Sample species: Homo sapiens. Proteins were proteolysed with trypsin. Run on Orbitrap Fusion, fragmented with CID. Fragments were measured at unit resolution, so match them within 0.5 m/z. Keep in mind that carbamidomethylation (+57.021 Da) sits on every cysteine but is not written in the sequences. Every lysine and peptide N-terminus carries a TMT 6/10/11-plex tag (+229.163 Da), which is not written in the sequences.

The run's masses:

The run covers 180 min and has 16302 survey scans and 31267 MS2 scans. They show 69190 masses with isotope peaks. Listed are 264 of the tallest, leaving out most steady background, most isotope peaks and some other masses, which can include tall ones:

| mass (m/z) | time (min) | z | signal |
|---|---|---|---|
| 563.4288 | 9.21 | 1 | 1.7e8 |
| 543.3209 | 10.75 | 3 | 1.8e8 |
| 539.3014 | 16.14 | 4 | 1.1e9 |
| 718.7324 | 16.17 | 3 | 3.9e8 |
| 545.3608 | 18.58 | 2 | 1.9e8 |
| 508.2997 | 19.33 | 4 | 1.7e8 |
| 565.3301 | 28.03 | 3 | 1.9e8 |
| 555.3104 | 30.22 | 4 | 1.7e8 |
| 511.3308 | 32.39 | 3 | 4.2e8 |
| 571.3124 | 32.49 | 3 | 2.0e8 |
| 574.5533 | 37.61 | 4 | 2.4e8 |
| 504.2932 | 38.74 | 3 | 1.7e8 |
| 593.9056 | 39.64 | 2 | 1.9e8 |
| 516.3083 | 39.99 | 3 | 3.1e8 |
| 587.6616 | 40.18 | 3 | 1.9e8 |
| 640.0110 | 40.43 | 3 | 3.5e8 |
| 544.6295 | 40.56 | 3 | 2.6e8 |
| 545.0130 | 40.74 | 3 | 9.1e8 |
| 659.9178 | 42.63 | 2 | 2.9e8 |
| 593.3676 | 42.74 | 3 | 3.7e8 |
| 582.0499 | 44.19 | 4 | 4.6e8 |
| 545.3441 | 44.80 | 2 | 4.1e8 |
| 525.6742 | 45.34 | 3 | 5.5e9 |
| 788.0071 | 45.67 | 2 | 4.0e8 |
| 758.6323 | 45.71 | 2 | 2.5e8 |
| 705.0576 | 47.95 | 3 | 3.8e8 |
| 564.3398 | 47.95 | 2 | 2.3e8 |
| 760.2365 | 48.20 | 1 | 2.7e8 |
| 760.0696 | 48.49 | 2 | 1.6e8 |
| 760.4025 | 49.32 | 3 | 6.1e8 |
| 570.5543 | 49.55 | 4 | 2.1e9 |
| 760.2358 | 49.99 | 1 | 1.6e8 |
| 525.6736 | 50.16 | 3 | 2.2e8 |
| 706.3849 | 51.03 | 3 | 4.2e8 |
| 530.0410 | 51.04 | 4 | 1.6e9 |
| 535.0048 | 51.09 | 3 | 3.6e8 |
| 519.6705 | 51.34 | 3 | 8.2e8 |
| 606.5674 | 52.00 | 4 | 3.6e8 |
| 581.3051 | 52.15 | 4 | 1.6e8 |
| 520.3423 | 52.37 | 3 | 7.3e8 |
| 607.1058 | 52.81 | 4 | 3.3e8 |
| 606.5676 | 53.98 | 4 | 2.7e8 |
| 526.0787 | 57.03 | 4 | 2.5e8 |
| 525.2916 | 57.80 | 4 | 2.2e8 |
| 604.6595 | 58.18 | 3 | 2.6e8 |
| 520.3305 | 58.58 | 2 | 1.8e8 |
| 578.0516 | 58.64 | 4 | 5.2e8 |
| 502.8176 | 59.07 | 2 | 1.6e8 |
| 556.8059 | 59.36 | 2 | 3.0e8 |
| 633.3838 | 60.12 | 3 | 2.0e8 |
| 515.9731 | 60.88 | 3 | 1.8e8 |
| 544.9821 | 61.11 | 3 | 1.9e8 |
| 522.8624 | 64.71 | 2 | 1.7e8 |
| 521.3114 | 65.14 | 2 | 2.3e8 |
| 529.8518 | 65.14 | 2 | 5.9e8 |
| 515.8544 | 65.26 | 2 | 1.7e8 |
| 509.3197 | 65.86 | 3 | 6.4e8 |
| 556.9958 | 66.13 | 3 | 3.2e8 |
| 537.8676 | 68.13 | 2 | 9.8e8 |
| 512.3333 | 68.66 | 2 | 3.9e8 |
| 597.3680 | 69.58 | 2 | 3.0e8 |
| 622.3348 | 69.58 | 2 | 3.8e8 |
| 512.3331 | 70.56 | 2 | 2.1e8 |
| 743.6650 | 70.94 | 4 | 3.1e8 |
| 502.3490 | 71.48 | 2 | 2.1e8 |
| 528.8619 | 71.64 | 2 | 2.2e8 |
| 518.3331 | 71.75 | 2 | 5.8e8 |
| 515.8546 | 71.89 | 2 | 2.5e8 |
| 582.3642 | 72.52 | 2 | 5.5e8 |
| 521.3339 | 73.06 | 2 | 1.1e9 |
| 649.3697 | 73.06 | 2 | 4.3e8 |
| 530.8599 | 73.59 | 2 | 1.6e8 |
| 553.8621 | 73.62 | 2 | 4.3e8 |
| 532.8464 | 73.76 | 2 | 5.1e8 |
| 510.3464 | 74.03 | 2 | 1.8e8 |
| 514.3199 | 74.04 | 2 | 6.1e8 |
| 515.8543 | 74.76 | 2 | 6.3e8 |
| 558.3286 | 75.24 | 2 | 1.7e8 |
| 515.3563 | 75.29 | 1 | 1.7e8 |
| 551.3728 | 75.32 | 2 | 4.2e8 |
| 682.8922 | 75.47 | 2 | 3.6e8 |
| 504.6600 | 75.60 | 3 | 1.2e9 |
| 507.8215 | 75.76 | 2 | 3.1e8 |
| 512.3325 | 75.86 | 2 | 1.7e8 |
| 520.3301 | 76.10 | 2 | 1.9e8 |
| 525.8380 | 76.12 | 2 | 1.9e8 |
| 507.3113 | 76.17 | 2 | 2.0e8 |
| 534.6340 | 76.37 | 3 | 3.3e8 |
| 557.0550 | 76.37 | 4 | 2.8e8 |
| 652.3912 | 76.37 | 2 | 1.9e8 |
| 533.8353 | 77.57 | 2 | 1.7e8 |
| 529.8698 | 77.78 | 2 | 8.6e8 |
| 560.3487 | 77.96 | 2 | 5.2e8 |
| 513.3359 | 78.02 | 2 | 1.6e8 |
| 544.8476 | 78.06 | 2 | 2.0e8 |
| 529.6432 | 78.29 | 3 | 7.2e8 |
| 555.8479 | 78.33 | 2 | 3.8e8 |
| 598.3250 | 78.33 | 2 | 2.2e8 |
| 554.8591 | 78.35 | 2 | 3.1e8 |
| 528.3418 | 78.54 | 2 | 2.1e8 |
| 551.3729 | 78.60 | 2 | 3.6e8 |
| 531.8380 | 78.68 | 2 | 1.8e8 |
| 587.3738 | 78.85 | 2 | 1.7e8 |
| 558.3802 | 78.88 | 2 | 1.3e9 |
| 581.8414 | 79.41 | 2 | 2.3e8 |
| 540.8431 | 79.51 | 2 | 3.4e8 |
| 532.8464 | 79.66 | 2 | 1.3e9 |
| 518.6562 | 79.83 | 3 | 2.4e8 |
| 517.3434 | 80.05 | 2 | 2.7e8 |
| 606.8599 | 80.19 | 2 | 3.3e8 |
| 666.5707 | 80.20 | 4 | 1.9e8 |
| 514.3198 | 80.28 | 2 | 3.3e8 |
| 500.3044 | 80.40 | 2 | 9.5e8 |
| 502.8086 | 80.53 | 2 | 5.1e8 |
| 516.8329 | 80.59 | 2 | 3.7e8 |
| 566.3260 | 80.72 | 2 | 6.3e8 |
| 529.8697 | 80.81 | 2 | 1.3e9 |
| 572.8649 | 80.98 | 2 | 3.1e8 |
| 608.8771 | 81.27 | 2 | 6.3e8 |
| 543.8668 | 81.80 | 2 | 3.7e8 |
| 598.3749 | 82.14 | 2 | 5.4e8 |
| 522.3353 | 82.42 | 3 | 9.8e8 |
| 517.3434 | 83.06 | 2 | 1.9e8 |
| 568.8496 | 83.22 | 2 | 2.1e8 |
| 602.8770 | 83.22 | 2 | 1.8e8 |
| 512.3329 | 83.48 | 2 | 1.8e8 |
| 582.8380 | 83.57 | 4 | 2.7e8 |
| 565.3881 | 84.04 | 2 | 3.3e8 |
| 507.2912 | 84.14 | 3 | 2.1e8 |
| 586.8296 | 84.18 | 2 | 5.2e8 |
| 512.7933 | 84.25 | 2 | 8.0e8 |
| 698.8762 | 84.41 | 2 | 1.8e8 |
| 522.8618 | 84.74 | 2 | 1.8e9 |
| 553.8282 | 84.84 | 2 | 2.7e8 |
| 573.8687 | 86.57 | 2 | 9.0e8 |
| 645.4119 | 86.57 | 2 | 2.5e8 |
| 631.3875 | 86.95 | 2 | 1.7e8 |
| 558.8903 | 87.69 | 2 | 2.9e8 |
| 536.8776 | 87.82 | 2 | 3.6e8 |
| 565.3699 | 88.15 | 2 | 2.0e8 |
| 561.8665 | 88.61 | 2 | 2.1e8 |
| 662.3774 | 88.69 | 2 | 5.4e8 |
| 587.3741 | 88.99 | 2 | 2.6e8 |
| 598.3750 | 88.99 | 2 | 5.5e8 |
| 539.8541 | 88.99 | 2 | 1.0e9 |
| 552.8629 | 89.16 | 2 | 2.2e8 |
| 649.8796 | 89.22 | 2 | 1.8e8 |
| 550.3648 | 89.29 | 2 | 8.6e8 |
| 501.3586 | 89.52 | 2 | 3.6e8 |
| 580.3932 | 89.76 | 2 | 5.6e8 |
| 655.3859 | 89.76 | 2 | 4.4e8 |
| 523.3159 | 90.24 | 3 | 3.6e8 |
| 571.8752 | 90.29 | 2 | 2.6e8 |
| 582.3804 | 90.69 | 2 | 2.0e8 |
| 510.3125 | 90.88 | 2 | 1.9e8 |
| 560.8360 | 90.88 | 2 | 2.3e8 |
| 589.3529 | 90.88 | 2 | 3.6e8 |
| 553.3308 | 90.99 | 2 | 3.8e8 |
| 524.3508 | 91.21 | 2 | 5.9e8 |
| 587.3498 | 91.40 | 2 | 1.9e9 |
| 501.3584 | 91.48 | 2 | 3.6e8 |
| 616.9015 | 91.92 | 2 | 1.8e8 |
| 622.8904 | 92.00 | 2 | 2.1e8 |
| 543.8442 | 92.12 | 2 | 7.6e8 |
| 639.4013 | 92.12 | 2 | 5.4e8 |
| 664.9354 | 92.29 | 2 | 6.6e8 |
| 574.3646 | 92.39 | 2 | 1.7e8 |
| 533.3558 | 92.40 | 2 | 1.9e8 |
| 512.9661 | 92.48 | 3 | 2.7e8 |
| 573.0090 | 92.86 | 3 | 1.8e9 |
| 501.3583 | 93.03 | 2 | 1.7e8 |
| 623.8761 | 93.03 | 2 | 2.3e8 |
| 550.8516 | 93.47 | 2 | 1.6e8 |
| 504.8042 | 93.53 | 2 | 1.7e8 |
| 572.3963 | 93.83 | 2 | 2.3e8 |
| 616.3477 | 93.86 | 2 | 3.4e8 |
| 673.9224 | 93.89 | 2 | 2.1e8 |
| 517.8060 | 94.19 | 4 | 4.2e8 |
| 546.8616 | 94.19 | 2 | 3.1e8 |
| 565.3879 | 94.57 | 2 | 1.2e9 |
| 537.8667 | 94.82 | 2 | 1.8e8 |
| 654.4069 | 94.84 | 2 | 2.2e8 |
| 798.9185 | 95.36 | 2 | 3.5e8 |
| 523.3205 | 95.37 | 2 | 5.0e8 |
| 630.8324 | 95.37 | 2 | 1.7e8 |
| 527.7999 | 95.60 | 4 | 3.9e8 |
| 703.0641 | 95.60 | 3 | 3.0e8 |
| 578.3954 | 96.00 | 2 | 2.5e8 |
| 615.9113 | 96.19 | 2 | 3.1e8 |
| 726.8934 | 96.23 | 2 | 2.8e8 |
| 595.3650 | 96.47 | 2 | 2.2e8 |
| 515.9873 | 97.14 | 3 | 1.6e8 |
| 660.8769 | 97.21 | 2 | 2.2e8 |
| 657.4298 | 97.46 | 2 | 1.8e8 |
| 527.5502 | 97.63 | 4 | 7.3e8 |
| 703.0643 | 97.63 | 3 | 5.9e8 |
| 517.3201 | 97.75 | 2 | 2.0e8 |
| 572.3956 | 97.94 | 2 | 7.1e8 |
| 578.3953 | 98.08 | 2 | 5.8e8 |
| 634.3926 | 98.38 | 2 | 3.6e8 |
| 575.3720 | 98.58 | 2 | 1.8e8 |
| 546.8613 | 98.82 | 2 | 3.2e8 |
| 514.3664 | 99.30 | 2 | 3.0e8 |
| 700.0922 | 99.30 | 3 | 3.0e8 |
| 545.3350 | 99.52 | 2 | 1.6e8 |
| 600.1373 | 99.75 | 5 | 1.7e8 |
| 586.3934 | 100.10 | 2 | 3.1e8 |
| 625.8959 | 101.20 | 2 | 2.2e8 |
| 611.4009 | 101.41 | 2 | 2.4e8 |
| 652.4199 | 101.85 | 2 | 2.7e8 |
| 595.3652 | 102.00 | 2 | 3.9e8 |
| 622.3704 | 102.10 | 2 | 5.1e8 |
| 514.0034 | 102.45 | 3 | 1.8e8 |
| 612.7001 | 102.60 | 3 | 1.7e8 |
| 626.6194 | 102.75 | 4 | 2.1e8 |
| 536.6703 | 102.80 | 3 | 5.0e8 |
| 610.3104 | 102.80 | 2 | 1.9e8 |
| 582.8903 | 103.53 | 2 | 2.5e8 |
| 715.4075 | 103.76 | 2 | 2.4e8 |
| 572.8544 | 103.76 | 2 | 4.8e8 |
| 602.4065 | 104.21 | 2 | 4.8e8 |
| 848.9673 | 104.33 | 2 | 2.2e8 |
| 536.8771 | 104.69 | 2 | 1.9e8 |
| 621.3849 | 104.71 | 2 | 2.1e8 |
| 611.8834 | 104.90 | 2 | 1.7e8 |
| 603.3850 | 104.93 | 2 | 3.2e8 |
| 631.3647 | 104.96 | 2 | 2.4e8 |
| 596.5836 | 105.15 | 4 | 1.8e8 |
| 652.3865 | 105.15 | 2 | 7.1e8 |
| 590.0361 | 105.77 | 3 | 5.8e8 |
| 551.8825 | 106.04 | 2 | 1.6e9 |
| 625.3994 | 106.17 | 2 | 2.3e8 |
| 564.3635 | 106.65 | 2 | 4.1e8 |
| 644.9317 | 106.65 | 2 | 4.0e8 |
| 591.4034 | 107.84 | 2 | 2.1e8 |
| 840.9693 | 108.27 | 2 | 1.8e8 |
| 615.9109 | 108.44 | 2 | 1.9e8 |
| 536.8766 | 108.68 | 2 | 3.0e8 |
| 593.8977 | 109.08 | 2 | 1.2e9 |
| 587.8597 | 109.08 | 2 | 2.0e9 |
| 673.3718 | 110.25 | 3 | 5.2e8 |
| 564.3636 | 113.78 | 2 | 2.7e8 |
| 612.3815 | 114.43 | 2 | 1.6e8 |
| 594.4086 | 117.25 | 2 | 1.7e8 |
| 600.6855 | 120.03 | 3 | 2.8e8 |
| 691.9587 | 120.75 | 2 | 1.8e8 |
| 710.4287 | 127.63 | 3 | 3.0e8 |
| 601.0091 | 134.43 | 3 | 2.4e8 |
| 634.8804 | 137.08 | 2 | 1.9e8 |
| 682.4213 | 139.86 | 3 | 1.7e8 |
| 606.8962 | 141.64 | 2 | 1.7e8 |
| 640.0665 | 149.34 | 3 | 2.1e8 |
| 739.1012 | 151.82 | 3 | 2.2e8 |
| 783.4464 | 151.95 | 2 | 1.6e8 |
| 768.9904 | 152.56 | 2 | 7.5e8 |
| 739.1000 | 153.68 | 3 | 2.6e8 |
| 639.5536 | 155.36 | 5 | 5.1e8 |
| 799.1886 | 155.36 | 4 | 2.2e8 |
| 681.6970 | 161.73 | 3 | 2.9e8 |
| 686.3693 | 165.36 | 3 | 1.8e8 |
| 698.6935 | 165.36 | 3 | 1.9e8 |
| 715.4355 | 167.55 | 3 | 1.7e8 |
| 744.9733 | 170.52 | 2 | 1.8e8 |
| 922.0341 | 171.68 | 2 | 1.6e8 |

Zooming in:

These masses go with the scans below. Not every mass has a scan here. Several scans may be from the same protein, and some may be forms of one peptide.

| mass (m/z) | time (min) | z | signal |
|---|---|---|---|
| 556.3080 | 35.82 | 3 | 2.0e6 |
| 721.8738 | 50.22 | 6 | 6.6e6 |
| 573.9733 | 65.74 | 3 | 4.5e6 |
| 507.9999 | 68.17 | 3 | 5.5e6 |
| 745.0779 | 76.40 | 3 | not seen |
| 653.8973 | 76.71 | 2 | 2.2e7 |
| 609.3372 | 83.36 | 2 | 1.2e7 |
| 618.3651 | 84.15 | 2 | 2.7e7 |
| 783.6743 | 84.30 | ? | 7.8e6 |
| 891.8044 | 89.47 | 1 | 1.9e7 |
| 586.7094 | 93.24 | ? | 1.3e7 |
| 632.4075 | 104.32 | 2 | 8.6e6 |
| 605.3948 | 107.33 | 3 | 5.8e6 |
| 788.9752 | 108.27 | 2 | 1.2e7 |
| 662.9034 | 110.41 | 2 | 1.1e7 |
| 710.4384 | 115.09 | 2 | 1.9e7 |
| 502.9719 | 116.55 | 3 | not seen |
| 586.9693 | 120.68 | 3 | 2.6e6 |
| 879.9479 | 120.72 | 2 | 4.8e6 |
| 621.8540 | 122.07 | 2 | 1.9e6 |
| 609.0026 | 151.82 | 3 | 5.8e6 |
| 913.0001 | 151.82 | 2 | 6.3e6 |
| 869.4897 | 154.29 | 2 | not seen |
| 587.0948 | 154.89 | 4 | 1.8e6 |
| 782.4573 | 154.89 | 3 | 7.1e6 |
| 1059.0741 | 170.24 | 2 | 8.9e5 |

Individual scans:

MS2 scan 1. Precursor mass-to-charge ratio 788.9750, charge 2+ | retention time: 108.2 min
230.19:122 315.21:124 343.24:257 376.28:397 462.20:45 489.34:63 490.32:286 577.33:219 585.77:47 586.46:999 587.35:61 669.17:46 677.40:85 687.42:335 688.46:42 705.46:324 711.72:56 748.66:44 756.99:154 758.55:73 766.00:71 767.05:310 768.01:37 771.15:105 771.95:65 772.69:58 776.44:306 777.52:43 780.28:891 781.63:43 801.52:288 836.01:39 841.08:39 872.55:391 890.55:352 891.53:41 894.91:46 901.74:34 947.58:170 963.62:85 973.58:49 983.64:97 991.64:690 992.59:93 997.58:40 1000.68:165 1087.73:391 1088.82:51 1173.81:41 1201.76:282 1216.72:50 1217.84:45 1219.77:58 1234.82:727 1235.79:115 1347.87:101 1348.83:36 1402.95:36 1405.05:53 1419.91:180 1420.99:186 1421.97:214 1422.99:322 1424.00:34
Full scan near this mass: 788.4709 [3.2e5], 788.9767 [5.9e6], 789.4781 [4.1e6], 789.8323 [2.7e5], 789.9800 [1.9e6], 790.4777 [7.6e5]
Match: IFSQANTPLK
Probability: 0.99
From: Long-chain-fatty-acid--CoA ligase 6 (ACSL6, Q9UKU0)
Fragment ions: 315.21 a1 | 343.24 b1 | 376.28 y1 | 489.34 y2 | 490.32 b2 | 577.33 b3 | 586.46 y3 | 587.35 y3+i | 677.40 a4 | 687.42 y4 or b4-H2O | 705.46 b4 | 758.55 b5-H2O | 776.44 b5 | 777.52 b5+i | 780.28 precursor-H2O^2 | 801.52 y5 | 872.55 y6 | 890.55 b6 | 891.53 b6+i | 963.62 a7 | 973.58 b7-H2O | 983.64 y7-NH3 | 991.64 b7 | 992.59 b7+i | 1000.68 y7 | 1087.73 y8 | 1088.82 y8+i | 1173.81 a9 | 1201.76 b9 | 1216.72 y9-H2O | 1217.84 y9-H2O+i | 1234.82 y9 | 1235.79 y9+i

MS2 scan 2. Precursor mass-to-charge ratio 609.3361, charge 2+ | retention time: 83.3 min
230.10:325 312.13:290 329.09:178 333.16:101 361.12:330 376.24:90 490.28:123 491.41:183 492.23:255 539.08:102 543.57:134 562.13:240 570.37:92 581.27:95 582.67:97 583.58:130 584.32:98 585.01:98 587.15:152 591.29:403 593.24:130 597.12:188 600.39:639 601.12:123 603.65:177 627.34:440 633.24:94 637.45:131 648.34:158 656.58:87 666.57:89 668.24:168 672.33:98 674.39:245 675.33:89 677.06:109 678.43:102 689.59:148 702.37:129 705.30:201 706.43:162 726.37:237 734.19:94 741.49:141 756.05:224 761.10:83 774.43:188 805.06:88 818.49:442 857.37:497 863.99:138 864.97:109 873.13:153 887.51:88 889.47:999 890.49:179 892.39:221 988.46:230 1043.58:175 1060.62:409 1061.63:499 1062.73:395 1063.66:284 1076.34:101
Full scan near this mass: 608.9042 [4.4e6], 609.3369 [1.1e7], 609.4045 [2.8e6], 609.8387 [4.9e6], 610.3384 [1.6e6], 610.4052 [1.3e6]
Match: MMVGGLAPGR
Probability: 0.99
From: Glial fibrillary acidic protein (GFAP, P14136)
Fragment ions: 312.13 y3-NH3 | 329.09 y3 | 333.16 a1 | 361.12 b1 | 492.23 b2 | 570.37 y6 | 591.29 b3 | 600.39 precursor-H2O^2 | 627.34 y7 | 648.34 b4 | 705.30 b5 | 726.37 y8 | 818.49 b6 | 857.37 y9 | 889.47 b7 | 890.49 b7+i | 1043.58 b9

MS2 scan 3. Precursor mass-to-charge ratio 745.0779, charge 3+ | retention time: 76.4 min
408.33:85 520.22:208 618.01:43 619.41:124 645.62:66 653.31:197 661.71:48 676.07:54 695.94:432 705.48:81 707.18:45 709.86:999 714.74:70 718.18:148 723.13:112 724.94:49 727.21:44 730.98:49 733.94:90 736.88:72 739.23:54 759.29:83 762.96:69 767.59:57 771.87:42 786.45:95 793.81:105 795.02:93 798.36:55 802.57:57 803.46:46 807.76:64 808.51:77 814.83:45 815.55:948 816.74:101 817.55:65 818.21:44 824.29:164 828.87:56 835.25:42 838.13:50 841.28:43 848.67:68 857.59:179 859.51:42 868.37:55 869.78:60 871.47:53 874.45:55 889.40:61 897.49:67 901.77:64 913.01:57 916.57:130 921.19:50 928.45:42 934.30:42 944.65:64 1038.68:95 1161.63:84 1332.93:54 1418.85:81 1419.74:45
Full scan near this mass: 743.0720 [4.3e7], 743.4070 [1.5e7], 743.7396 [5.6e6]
Match: RTPCTVSCNIPVVSGK
Probability: 0.90
From: Fibrinogen beta chain (FGB, P02675)
Fragment ions: 408.33 y6^2 | 520.22 y3 | 619.41 y4 | 645.62 y10^2 | 653.31 b9^2 | 709.86 b10^2 | 815.55 y6 | 816.74 y6+i | 857.59 b13^2 | 916.57 a6 | 944.65 b6 | 1418.85 b10 | 1419.74 b10+i

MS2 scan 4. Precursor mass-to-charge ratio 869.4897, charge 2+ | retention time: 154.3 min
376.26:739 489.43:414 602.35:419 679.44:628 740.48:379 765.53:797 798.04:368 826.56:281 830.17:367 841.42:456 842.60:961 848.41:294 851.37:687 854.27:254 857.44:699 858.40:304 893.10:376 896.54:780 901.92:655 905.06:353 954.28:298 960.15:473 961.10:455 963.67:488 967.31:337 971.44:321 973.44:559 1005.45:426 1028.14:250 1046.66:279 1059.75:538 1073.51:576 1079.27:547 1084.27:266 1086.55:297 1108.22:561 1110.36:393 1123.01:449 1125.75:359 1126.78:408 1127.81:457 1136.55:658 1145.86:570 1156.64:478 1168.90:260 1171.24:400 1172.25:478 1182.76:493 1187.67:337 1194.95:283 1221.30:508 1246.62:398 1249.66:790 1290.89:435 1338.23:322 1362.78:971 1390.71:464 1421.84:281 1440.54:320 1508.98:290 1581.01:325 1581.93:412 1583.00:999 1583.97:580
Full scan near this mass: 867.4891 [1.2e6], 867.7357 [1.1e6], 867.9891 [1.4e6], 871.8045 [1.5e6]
Match: SSFQYMYLLK
Probability: 0.90
From: Fibrinogen beta chain (FGB, P02675)
Fragment ions: 376.26 y1 or a2 | 489.43 y2 | 602.35 y3 | 679.44 b4 | 765.53 y4 | 842.60 b5 | 896.54 y5 | 973.44 b6 | 1059.75 y6 | 1136.55 b7 | 1187.67 y7 | 1249.66 b8 | 1362.78 b9 | 1421.84 y9

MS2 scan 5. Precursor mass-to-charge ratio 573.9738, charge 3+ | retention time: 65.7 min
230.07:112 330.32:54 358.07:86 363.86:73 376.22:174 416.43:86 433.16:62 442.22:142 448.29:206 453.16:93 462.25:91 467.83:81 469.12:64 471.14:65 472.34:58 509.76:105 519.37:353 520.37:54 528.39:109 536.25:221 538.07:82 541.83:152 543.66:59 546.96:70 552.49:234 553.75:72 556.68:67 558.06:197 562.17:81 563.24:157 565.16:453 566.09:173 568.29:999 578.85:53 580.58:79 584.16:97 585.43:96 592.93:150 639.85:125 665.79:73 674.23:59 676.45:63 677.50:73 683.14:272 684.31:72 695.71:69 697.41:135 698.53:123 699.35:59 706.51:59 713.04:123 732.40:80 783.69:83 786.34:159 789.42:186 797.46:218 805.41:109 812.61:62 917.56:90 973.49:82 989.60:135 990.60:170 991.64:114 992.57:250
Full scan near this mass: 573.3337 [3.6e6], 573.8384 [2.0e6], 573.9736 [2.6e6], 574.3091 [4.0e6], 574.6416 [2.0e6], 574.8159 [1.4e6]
Match: VLPCSHNFCK
Probability: 0.99
From: E3 ubiquitin-protein ligase TRIM13 (TRIM13, O60858)
Fragment ions: 376.22 y1 | 442.22 b2 | 453.16 b6-H2O^2 | 462.25 b6^2 | 467.83 y5^2 | 519.37 b7^2 | 536.25 y2 | 568.29 precursor-H2O^3 | 592.93 b8^2 | 639.85 y8^2 | 699.35 b4 | 786.34 b5 | 797.46 y4

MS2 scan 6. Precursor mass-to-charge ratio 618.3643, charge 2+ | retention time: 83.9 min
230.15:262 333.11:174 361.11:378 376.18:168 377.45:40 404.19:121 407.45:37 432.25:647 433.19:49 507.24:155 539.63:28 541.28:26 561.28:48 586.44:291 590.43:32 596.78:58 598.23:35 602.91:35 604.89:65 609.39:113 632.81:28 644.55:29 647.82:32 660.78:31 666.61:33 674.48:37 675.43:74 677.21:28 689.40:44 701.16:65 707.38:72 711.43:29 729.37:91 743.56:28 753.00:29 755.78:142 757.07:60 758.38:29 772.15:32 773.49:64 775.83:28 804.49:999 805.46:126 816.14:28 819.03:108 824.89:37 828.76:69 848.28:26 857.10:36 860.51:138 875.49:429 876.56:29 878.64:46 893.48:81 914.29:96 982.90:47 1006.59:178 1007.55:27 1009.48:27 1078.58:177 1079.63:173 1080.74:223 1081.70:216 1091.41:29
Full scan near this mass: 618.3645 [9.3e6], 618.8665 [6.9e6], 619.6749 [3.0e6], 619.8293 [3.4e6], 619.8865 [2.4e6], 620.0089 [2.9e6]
Match: MAPSIMK
Probability: 0.75
From: Syntenin-1 (SDCBP, O00560), if the peptide is right
Fragment ions: 333.11 a1 | 361.11 b1 | 376.18 y1 | 404.19 a2 | 432.25 b2 | 433.19 b2+i | 507.24 y2 | 598.23 b4-H2O | 609.39 precursor-H2O^2 | 689.40 y4-H2O | 707.38 y4 | 711.43 b5-H2O | 729.37 b5 | 804.49 y5 | 805.46 y5+i | 860.51 b6 | 875.49 y6 | 876.56 y6+i

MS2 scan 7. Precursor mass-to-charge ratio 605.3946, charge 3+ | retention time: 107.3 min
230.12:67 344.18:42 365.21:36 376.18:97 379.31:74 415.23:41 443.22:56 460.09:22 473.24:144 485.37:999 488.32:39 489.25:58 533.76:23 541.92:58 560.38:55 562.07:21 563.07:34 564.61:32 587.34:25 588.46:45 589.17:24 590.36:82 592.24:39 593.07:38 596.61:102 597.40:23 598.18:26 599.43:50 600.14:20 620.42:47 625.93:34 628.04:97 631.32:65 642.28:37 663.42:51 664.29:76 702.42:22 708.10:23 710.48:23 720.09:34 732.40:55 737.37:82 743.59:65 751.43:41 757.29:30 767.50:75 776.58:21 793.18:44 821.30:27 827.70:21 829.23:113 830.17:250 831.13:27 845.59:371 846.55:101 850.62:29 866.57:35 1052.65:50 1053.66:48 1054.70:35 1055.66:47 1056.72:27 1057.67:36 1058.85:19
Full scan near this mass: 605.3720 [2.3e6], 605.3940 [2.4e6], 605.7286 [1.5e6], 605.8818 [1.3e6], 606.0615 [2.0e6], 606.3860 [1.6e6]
Match: VAKPDLTAALK
Probability: 0.99
From: Glial fibrillary acidic protein (GFAP, P14136)
Fragment ions: 376.18 y1 | 485.37 b5^2 | 489.25 y2 | 541.92 b6^2 | 560.38 y3 | 628.04 b8^2 | 631.32 y4 | 663.42 b9^2 | 732.40 y5 | 743.59 y10^2 | 845.59 y6 | 846.55 y6+i | 1057.67 y8 | 1058.85 y8+i

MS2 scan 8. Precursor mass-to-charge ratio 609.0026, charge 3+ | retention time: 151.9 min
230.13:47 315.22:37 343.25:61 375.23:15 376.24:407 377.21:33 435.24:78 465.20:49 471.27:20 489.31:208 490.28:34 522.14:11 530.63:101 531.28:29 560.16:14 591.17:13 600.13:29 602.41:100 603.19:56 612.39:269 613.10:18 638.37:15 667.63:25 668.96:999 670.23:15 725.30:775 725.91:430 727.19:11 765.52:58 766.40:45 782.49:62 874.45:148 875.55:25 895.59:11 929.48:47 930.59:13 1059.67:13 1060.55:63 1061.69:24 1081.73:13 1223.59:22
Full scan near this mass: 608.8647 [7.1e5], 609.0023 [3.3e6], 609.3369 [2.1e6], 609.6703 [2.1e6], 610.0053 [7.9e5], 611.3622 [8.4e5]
Compared with scan 4, this peptide measures about 87.02 Da heavier. Shared peaks include that scan's y2, y3, y4 and y6. Shifted by that mass: that scan's b4 to 766.40 (b5 here), b5 to 929.48 (b6 here), b6 to 1060.55 (b7 here), b7 to 1223.59 (b8 here).
Match: SSSFQYMYLLK
Probability: 0.99
From: Fibrinogen beta chain (FGB, P02675)
Fragment ions: 376.24 y1 | 377.21 y1+i | 465.20 b6^2 | 471.27 y2-H2O | 489.31 y2 | 490.28 y2+i | 530.63 y6^2 or b7^2 | 602.41 y3 | 612.39 b8^2 | 638.37 b4 | 668.96 b9^2 | 725.30 b10^2 | 765.52 y4 | 766.40 b5 | 929.48 b6 | 930.59 b6+i | 1059.67 y6 | 1060.55 b7 | 1061.69 b7+i | 1223.59 b8

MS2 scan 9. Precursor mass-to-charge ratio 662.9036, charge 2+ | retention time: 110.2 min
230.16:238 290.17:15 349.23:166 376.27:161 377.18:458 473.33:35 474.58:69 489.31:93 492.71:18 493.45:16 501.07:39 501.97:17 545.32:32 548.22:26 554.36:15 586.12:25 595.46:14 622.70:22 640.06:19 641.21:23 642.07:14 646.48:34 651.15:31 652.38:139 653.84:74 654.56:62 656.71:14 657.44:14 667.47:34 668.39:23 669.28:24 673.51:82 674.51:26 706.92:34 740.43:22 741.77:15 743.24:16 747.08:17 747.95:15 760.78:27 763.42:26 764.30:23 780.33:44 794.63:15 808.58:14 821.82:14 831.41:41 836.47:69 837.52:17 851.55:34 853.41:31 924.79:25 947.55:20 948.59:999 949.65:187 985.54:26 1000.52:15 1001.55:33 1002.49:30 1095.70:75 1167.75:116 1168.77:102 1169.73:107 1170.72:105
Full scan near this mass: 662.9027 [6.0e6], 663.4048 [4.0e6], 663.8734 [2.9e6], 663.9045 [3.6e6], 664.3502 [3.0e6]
Match: FPAQYLK
Probability: 0.99
From: Superkiller complex protein 2 (SKIC2, Q15477)
Fragment ions: 349.23 a1 | 376.27 y1 | 377.18 b1 | 489.31 y2 | 545.32 b3 | 652.38 y3 | 673.51 b4 | 674.51 b4+i | 763.42 y4-NH3 | 836.47 b5 | 837.52 b5+i | 851.55 y5 | 948.59 y6

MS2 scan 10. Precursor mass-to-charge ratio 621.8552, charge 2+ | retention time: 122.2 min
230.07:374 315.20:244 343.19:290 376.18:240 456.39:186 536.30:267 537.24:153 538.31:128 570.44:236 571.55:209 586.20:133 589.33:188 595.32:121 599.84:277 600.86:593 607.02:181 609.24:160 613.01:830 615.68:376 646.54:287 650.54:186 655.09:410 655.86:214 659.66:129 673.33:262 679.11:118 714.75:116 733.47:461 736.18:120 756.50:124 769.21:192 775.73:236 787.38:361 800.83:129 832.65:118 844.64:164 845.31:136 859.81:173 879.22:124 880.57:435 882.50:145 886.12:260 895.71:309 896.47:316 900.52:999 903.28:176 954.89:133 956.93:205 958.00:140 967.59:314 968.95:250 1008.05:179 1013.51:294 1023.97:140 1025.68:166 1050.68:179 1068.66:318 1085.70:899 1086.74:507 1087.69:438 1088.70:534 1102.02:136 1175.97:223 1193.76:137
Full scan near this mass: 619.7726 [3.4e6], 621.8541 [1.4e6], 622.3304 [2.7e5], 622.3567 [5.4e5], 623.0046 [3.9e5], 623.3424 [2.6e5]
Match: ILNYFSTR
Probability: 0.99
From: Triacylglycerol hydrolase DDHD2 (DDHD2, O94830)
Fragment ions: 315.20 a1 | 343.19 b1 | 456.39 b2 | 570.44 b3 | 613.01 precursor-H2O^2 | 673.33 y5 | 733.47 b4 | 787.38 y6 | 880.57 b5 | 882.50 y7-H2O | 900.52 y7 | 967.59 b6 | 1050.68 b7-H2O | 1068.66 b7

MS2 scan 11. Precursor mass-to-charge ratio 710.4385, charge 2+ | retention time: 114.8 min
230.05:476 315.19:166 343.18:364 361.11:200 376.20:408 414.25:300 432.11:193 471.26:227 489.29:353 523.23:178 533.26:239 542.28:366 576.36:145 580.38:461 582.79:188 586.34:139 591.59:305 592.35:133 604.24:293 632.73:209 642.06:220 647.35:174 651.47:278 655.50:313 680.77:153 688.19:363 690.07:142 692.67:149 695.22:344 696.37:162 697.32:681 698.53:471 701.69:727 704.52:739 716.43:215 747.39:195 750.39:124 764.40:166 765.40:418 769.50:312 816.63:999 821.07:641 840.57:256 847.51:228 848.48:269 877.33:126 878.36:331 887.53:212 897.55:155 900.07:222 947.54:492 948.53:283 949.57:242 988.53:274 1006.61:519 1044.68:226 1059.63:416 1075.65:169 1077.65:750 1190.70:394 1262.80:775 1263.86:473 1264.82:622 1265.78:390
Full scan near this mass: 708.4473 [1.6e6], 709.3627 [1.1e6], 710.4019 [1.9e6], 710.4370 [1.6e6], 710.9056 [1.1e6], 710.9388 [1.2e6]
Match: LAGALNAGFK
Probability: 0.99
From: Glial fibrillary acidic protein (GFAP, P14136)
Fragment ions: 315.19 a1 | 343.18 b1 | 376.20 y1 | 414.25 b2 | 471.26 b3 | 523.23 y2 | 542.28 b4 | 580.38 y3 | 651.47 y4 | 655.50 b5 | 701.69 precursor-H2O^2 | 747.39 y5-H2O | 765.40 y5 | 769.50 b6 | 840.57 b7 | 878.36 y6 | 897.55 b8 | 988.53 y8-H2O | 1006.61 y8 | 1044.68 b9 | 1077.65 y9

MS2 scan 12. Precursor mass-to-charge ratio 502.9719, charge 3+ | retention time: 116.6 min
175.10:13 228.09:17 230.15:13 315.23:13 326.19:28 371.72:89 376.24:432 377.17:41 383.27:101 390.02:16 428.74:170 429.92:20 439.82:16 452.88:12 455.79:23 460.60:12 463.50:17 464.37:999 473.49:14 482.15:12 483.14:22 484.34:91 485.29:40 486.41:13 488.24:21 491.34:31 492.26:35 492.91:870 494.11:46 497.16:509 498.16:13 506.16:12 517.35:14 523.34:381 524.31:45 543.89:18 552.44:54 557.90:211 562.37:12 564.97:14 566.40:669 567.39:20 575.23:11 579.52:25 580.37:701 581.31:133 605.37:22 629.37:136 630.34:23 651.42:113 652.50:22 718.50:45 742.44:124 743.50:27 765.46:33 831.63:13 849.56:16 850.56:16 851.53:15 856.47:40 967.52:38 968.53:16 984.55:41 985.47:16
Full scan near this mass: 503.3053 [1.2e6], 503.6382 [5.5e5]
Compared with scan 11, the neutral mass is about 87.03 Da heavier. Recurring here: scan 11's y1, y2, y3, y4 and y5. Shifted by that mass: scan 11's b4 to 629.37 (b5 here), b5 to 742.44 (b6 here), b6 to 856.47 (b7 here), b8 to 984.55 (b9 here).
Match: SLAGALNAGFK
Probability: 0.99
From: Glial fibrillary acidic protein (GFAP, P14136)
Fragment ions: 326.19 y4^2 | 371.72 b6^2 | 376.24 y1 | 377.17 y1+i | 383.27 y5^2 | 428.74 b7^2 | 464.37 b8^2 | 492.91 b9^2 | 497.16 precursor-H2O^3 | 523.34 y2 | 524.31 y2+i | 566.40 b10^2 | 580.37 y3 | 581.31 y3+i | 629.37 b5 | 630.34 b5+i | 651.42 y4 | 652.50 y4+i | 742.44 b6 | 743.50 b6+i | 765.46 y5 | 856.47 b7 | 967.52 b9-NH3 | 968.53 b9-NH3+i | 984.55 b9 | 985.47 b9+i

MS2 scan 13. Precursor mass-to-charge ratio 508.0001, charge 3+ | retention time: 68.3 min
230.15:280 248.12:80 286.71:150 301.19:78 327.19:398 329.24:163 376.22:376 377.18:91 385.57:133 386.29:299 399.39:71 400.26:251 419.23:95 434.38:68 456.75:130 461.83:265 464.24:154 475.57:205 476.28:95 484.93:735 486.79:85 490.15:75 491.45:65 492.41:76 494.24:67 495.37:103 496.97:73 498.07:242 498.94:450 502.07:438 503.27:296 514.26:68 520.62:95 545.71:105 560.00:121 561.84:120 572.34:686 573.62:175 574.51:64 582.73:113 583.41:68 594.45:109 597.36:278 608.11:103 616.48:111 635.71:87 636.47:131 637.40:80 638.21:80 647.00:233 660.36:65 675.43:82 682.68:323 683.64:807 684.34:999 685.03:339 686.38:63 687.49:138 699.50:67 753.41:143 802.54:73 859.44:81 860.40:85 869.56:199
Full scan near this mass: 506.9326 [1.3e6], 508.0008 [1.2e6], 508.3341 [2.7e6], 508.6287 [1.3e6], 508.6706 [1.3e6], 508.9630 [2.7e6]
Match: VAPRPSIPVK
Probability: 0.99
From: Histone-lysine N-methyltransferase 2A (KMT2A, Q03164)
Fragment ions: 286.71 y3^2 | 301.19 a1 | 327.19 b4^2 | 329.24 b1 | 376.22 y1 | 377.18 y1+i | 400.26 b2 | 419.23 b6^2 | 476.28 b7^2 | 502.07 precursor-H2O^3 | 561.84 y8^2 | 572.34 y3 | 597.36 y9^2 | 869.56 y6

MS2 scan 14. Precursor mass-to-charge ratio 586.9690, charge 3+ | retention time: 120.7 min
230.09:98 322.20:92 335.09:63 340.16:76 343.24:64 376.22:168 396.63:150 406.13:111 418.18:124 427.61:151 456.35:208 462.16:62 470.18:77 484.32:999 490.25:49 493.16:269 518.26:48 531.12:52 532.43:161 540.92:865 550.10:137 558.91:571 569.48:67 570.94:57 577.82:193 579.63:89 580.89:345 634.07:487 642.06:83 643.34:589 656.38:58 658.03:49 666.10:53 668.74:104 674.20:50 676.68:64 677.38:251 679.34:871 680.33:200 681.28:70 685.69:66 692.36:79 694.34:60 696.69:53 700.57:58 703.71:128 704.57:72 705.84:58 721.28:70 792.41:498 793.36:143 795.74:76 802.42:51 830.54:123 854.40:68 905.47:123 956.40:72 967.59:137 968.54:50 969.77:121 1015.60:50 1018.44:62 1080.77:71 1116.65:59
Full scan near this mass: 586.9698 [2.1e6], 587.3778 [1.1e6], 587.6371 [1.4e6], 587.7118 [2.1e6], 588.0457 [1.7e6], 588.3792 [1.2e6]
Match: GMPQPNIIWSACR
Probability: 0.99
From: Platelet-derived growth factor receptor beta (PDGFRB, P09619)
Fragment ions: 322.20 b4^2 | 335.09 y2 | 340.16 y5^2 | 396.63 y6^2 | 406.13 y3 | 418.18 b2 | 427.61 b6^2 | 484.32 b7^2 | 493.16 y4 | 540.92 b8^2 | 558.91 y9^2 | 580.89 precursor-H2O^3 | 634.07 b9^2 | 643.34 b4 | 677.38 b10^2 | 679.34 y5 | 680.33 y5+i | 792.41 y6 | 793.36 y6+i | 854.40 b6 | 905.47 y7 | 967.59 b7 | 968.54 b7+i | 1116.65 y9

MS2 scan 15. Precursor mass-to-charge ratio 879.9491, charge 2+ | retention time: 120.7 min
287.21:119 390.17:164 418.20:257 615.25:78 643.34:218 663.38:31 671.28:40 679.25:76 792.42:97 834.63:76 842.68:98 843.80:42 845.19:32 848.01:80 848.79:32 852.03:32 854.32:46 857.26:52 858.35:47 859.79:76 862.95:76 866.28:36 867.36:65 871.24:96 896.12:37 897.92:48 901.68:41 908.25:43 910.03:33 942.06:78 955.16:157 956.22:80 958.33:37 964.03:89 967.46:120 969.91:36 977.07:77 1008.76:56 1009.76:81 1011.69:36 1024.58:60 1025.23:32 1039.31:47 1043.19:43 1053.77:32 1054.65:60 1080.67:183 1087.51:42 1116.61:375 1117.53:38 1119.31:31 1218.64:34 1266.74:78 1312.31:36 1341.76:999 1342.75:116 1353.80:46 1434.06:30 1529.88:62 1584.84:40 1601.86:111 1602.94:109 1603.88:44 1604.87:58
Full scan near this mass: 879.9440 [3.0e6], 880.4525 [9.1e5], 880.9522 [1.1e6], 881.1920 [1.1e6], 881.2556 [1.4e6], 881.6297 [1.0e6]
The same neutral mass as scan 14, at another charge and at about the same time. The peaks in common include that scan's b2, b4, b7, y5, y6 and y9.
Match: GMPQPNIIWSACR
Probability: 0.99
From: Platelet-derived growth factor receptor beta (PDGFRB, P09619)
Fragment ions: 287.21 b1 | 390.17 a2 | 418.20 b2 | 643.34 b4 | 671.28 y11^2 | 679.25 y5 | 792.42 y6 | 871.24 precursor-H2O^2 | 967.46 b7 | 1080.67 b8 | 1116.61 y9 | 1117.53 y9+i | 1266.74 b9 | 1341.76 y11 | 1342.75 y11+i | 1353.80 b10 | 1584.84 b12

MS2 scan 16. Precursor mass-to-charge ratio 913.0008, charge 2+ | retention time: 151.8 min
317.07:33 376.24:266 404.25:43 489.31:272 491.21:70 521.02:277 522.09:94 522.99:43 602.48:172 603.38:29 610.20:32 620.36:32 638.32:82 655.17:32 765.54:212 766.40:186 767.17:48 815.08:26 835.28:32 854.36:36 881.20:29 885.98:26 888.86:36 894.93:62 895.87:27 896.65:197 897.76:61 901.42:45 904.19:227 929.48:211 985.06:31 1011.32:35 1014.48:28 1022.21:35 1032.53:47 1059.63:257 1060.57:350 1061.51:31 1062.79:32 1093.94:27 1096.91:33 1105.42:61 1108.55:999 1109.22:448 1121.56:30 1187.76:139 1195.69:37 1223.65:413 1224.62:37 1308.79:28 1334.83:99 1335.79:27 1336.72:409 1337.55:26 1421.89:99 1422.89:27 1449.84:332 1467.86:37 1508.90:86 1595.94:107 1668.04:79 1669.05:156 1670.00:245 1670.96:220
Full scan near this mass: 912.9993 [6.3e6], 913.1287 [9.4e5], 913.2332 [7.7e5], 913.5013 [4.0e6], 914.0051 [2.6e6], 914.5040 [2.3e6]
The same neutral mass as scan 8, in a different charge state and at about the same time. The peaks in common include scan 8's b4, b6, b7, b8, y2, y3, y4 and y6.
Match: SSSFQYMYLLK
Probability: 0.99
From: Fibrinogen beta chain (FGB, P02675)
Fragment ions: 376.24 a2 or y1 | 404.25 b2 | 489.31 y2 | 491.21 b3 | 602.48 y3 | 603.38 y3+i | 620.36 b4-H2O | 638.32 b4 | 765.54 y4 | 896.65 y5 | 897.76 y5+i | 904.19 precursor-H2O^2 | 929.48 b6 | 1032.53 a7 | 1059.63 y6 | 1060.57 b7 | 1061.51 b7+i | 1187.76 y7 | 1195.69 a8 | 1223.65 b8 | 1224.62 b8+i | 1308.79 a9 | 1334.83 y8 | 1335.79 y8+i | 1336.72 b9 | 1337.55 b9+i | 1421.89 y9 | 1422.89 y9+i | 1449.84 b10 | 1508.90 y10

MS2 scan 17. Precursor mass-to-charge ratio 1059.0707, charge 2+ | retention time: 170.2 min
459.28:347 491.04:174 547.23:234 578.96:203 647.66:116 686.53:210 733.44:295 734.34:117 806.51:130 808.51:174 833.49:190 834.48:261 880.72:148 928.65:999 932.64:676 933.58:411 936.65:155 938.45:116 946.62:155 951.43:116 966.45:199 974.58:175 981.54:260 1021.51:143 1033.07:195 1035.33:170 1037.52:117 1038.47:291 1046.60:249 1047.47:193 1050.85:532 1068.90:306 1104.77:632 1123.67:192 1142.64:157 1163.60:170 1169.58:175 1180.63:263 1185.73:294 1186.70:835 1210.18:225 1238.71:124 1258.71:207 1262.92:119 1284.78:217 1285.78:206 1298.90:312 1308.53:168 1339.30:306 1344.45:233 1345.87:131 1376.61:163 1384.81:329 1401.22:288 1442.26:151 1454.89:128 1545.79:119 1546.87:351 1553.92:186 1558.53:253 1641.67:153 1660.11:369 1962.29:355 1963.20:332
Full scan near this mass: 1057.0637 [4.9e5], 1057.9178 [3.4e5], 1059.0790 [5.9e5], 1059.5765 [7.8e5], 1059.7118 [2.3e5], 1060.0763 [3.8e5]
Match: GGDINFVFTGFSVNGK
Probability: 0.99
From: BOS complex subunit NOMO1 (NOMO1, Q15155) (or a close relative)
Fragment ions: 459.28 b3 | 547.23 y3 | 686.53 b5 | 733.44 y5 | 734.34 y5+i | 833.49 b6 | 880.72 y6 | 932.64 b7 | 933.58 b7+i | 1021.51 y8-NH3 | 1038.47 y8 | 1163.60 b9-NH3 | 1180.63 b9 | 1185.73 y9 | 1284.78 y10 | 1285.78 y10+i | 1384.81 b11 | 1545.79 y12 | 1553.92 b13-NH3

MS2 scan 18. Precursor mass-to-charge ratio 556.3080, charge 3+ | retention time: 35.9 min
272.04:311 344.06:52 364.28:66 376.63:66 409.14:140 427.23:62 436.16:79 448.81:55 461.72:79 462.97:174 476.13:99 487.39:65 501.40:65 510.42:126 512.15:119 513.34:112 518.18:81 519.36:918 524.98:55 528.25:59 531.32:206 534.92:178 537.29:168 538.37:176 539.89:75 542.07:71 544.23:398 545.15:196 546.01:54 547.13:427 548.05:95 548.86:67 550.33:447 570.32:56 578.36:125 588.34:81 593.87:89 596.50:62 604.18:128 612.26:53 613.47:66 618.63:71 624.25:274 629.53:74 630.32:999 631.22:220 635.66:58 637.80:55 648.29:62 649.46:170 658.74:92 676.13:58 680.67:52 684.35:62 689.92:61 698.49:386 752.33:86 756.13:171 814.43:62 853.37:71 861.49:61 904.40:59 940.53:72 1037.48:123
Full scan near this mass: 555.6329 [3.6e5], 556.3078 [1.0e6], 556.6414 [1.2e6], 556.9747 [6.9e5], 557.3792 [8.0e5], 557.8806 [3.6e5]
Match: LSTVPSTQSQHPR
Probability: 0.99
From: GTP-binding protein REM 1 (REM1, O75628)
Fragment ions: 272.04 y2 | 376.63 y6^2 | 409.14 y3 | 427.23 y7^2 | 510.42 y9-H2O^2 | 519.36 y9^2 | 531.32 b3 | 537.29 y4 | 550.33 precursor-H2O^3 | 624.25 y5 | 630.32 b4 | 631.22 b4+i | 698.49 b11^2 | 752.33 y6 | 814.43 b6 | 853.37 y7 | 940.53 y8 | 1037.48 y9

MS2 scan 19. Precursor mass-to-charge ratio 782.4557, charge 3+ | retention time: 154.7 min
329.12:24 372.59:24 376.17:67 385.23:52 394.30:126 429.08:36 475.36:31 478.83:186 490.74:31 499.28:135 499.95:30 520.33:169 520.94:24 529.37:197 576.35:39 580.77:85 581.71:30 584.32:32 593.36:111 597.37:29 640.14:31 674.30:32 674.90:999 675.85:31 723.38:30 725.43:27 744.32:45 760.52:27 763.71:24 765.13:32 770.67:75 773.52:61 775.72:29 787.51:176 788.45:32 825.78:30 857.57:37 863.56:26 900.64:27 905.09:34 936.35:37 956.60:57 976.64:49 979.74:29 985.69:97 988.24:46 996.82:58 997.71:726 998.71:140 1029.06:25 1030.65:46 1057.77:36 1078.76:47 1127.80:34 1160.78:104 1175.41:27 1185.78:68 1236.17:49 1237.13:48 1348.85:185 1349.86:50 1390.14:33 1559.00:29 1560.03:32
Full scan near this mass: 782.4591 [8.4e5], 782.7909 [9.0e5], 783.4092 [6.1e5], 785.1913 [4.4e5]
Match: QPAAFIVTQYPLPNTVK
Probability: 0.99
From: Receptor-type tyrosine-protein phosphatase kappa (PTPRK, Q15262)
Fragment ions: 394.30 y5^2 | 475.36 y2 | 478.83 b7^2 | 499.28 y7^2 | 520.33 b8-H2O^2 | 529.37 b8^2 | 580.77 y8^2 | 593.36 b9^2 | 597.37 b4 | 674.90 b10^2 | 787.51 y5 | 788.45 y5+i | 857.57 b6 | 900.64 y6 | 956.60 b7 | 976.64 b16-H2O^2 | 979.74 y7-H2O | 985.69 b16^2 or y16-H2O^2 | 997.71 y7 | 998.71 y7+i | 1057.77 b8 | 1160.78 y8 | 1185.78 b9 | 1348.85 b10 | 1349.86 b10+i | 1559.00 b12 | 1560.03 b12+i

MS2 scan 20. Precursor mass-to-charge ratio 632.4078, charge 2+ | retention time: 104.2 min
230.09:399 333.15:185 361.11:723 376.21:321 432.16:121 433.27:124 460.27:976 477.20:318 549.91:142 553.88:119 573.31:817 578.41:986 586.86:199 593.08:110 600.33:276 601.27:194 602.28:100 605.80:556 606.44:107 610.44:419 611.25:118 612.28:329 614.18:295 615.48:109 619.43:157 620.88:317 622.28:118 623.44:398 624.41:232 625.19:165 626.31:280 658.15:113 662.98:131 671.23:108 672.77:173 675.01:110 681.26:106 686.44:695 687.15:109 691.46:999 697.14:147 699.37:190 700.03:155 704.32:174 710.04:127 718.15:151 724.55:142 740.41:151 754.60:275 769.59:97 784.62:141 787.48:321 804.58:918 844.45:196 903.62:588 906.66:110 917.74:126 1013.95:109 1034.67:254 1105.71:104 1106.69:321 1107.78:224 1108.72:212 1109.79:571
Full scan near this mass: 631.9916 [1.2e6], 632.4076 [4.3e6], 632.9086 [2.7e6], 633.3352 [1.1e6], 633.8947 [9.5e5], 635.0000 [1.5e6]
Match: MVLITTK
Probability: 0.90
Could also be: MVIITTK 0.10
From: Coatomer subunit delta (ARCN1, P48444) (or a close relative)
Fragment ions (best match): 333.15 a1 | 361.11 b1 | 376.21 y1 | 460.27 b2 | 477.20 y2 | 573.31 b3 | 578.41 y3 | 623.44 precursor-H2O^2 | 686.44 b4 | 691.46 y4 | 787.48 b5 | 804.58 y5 | 903.62 y6

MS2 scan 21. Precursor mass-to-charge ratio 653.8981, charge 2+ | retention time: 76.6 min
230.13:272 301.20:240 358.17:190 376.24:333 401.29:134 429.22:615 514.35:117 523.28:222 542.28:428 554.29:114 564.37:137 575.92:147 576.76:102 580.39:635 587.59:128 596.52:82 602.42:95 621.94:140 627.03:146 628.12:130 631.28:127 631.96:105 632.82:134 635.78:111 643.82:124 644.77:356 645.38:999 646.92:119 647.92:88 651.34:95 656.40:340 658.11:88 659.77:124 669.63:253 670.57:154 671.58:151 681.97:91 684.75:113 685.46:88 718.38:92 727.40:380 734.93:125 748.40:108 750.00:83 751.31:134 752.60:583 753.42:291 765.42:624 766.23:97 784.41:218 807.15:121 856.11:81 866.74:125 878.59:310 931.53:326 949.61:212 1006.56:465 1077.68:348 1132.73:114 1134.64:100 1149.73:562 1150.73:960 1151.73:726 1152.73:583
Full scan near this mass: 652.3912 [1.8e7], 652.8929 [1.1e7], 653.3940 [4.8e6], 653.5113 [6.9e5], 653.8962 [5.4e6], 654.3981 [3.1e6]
Relative to scan 11, the neutral mass is about 113.08 Da lighter. The peaks in common include that scan's y1, y2, y3, y4, y5, y6 and y8. Shifted by that mass: scan 11's b2 to 301.20 (b1 here), b3 to 358.17 (b2 here), b4 to 429.22 (b3 here), b5 to 542.28 (b4 here), b6 to 656.40 (b5 here).
Match: AGALNAGFK
Probability: 0.99
From: Glial fibrillary acidic protein (GFAP, P14136)
Fragment ions: 301.20 b1 | 358.17 b2 | 376.24 y1 | 401.29 a3 | 429.22 b3 | 514.35 a4 | 523.28 y2 | 542.28 b4 | 580.39 y3 | 644.77 precursor-H2O^2 | 651.34 y4 | 656.40 b5 | 727.40 b6 | 748.40 y5-NH3 | 765.42 y5 | 766.23 y5+i | 784.41 b7 | 878.59 y6 | 931.53 b8 | 949.61 y7 | 1006.56 y8

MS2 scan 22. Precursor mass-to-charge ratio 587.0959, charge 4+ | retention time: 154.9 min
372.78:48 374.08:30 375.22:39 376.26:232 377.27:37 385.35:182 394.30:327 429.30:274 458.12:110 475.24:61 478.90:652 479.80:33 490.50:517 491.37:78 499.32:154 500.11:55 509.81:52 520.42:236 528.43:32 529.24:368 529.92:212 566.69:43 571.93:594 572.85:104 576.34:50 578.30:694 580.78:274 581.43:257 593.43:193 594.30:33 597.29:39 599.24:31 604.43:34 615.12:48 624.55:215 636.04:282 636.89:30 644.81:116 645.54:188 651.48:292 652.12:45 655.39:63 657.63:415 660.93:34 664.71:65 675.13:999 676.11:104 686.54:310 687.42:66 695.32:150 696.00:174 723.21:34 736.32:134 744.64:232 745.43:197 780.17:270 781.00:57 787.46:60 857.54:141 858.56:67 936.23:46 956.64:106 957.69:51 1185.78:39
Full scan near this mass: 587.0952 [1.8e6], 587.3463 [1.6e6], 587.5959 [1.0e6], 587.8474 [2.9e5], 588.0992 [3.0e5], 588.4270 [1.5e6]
Same neutral mass as scan 19, at another charge and at about the same time. Recurring here: that scan's b9, b9^2, b10^2, y2, y5, y5^2, y7^2 and y8^2.
Match: QPAAFIVTQYPLPNTVK
Probability: 0.99
From: Receptor-type tyrosine-protein phosphatase kappa (PTPRK, Q15262)
Fragment ions: 376.26 y1 | 377.27 y1+i | 394.30 y5^2 | 429.30 b6^2 | 475.24 y2 | 478.90 b7^2 | 499.32 y7^2 | 520.42 b8-H2O^2 | 529.24 b8^2 | 571.93 y8-H2O^2 | 576.34 y3 | 580.78 y8^2 | 593.43 b9^2 | 597.29 b4 | 636.04 y9-H2O^2 | 644.81 y9^2 | 675.13 b10^2 | 686.54 y10-H2O^2 | 695.32 y10^2 | 744.64 b5 or y11^2 | 780.17 b12^2 | 787.46 y5 | 857.54 b6 | 858.56 b6+i | 936.23 b15^2 | 956.64 b7 | 957.69 b7+i | 1185.78 b9

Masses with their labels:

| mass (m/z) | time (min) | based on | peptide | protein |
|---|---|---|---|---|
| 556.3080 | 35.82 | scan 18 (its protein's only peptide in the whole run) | LSTVPSTQSQHPR | REM1 (rests on one peptide) |
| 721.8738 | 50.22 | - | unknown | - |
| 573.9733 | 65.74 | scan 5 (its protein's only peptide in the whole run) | VLPCSHNFCK | TRIM13 (rests on one peptide) |
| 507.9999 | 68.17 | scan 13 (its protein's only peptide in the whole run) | VAPRPSIPVK | KMT2A (rests on one peptide) |
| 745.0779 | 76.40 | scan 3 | RTPCTVSCNIPVVSGK | FGB |
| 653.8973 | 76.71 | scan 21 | AGALNAGFK | GFAP |
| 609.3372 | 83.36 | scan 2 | MMVGGLAPGR | GFAP |
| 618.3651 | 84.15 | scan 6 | MAPSIMK (uncertain) | SDCBP, if the peptide is right |
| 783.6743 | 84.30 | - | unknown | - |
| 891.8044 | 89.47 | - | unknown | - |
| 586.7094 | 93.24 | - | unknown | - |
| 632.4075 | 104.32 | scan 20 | MVLITTK | ARCN1 (or a close relative) |
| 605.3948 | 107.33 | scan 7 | VAKPDLTAALK | GFAP |
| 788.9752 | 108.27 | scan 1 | IFSQANTPLK | ACSL6 |
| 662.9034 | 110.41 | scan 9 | FPAQYLK | SKIC2 |
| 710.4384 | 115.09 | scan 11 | LAGALNAGFK | GFAP |
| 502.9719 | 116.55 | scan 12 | SLAGALNAGFK | GFAP |
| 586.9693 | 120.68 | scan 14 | GMPQPNIIWSACR | PDGFRB |
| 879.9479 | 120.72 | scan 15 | GMPQPNIIWSACR | PDGFRB |
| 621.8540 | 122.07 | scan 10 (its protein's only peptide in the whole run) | ILNYFSTR | DDHD2 (rests on one peptide) |
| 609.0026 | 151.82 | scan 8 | SSSFQYMYLLK | FGB |
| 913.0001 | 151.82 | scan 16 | SSSFQYMYLLK | FGB |
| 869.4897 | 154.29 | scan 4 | SSFQYMYLLK | FGB |
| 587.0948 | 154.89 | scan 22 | QPAAFIVTQYPLPNTVK | PTPRK |
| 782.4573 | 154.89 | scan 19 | QPAAFIVTQYPLPNTVK | PTPRK |
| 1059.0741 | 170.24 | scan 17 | GGDINFVFTGFSVNGK | NOMO1 (or a close relative) |

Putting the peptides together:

- Scans 2, 7, 11, 12 and 21: 5 peptides of Glial fibrillary acidic protein (GFAP, P14136). These scans cover residues 20-29, 53-63 and 226-236 of its 432 residues.
- Scans 3, 4, 8 and 16: 3 peptides of Fibrinogen beta chain (FGB, P02675). These scans cover residues 142-152 and 224-239 of its 491 residues.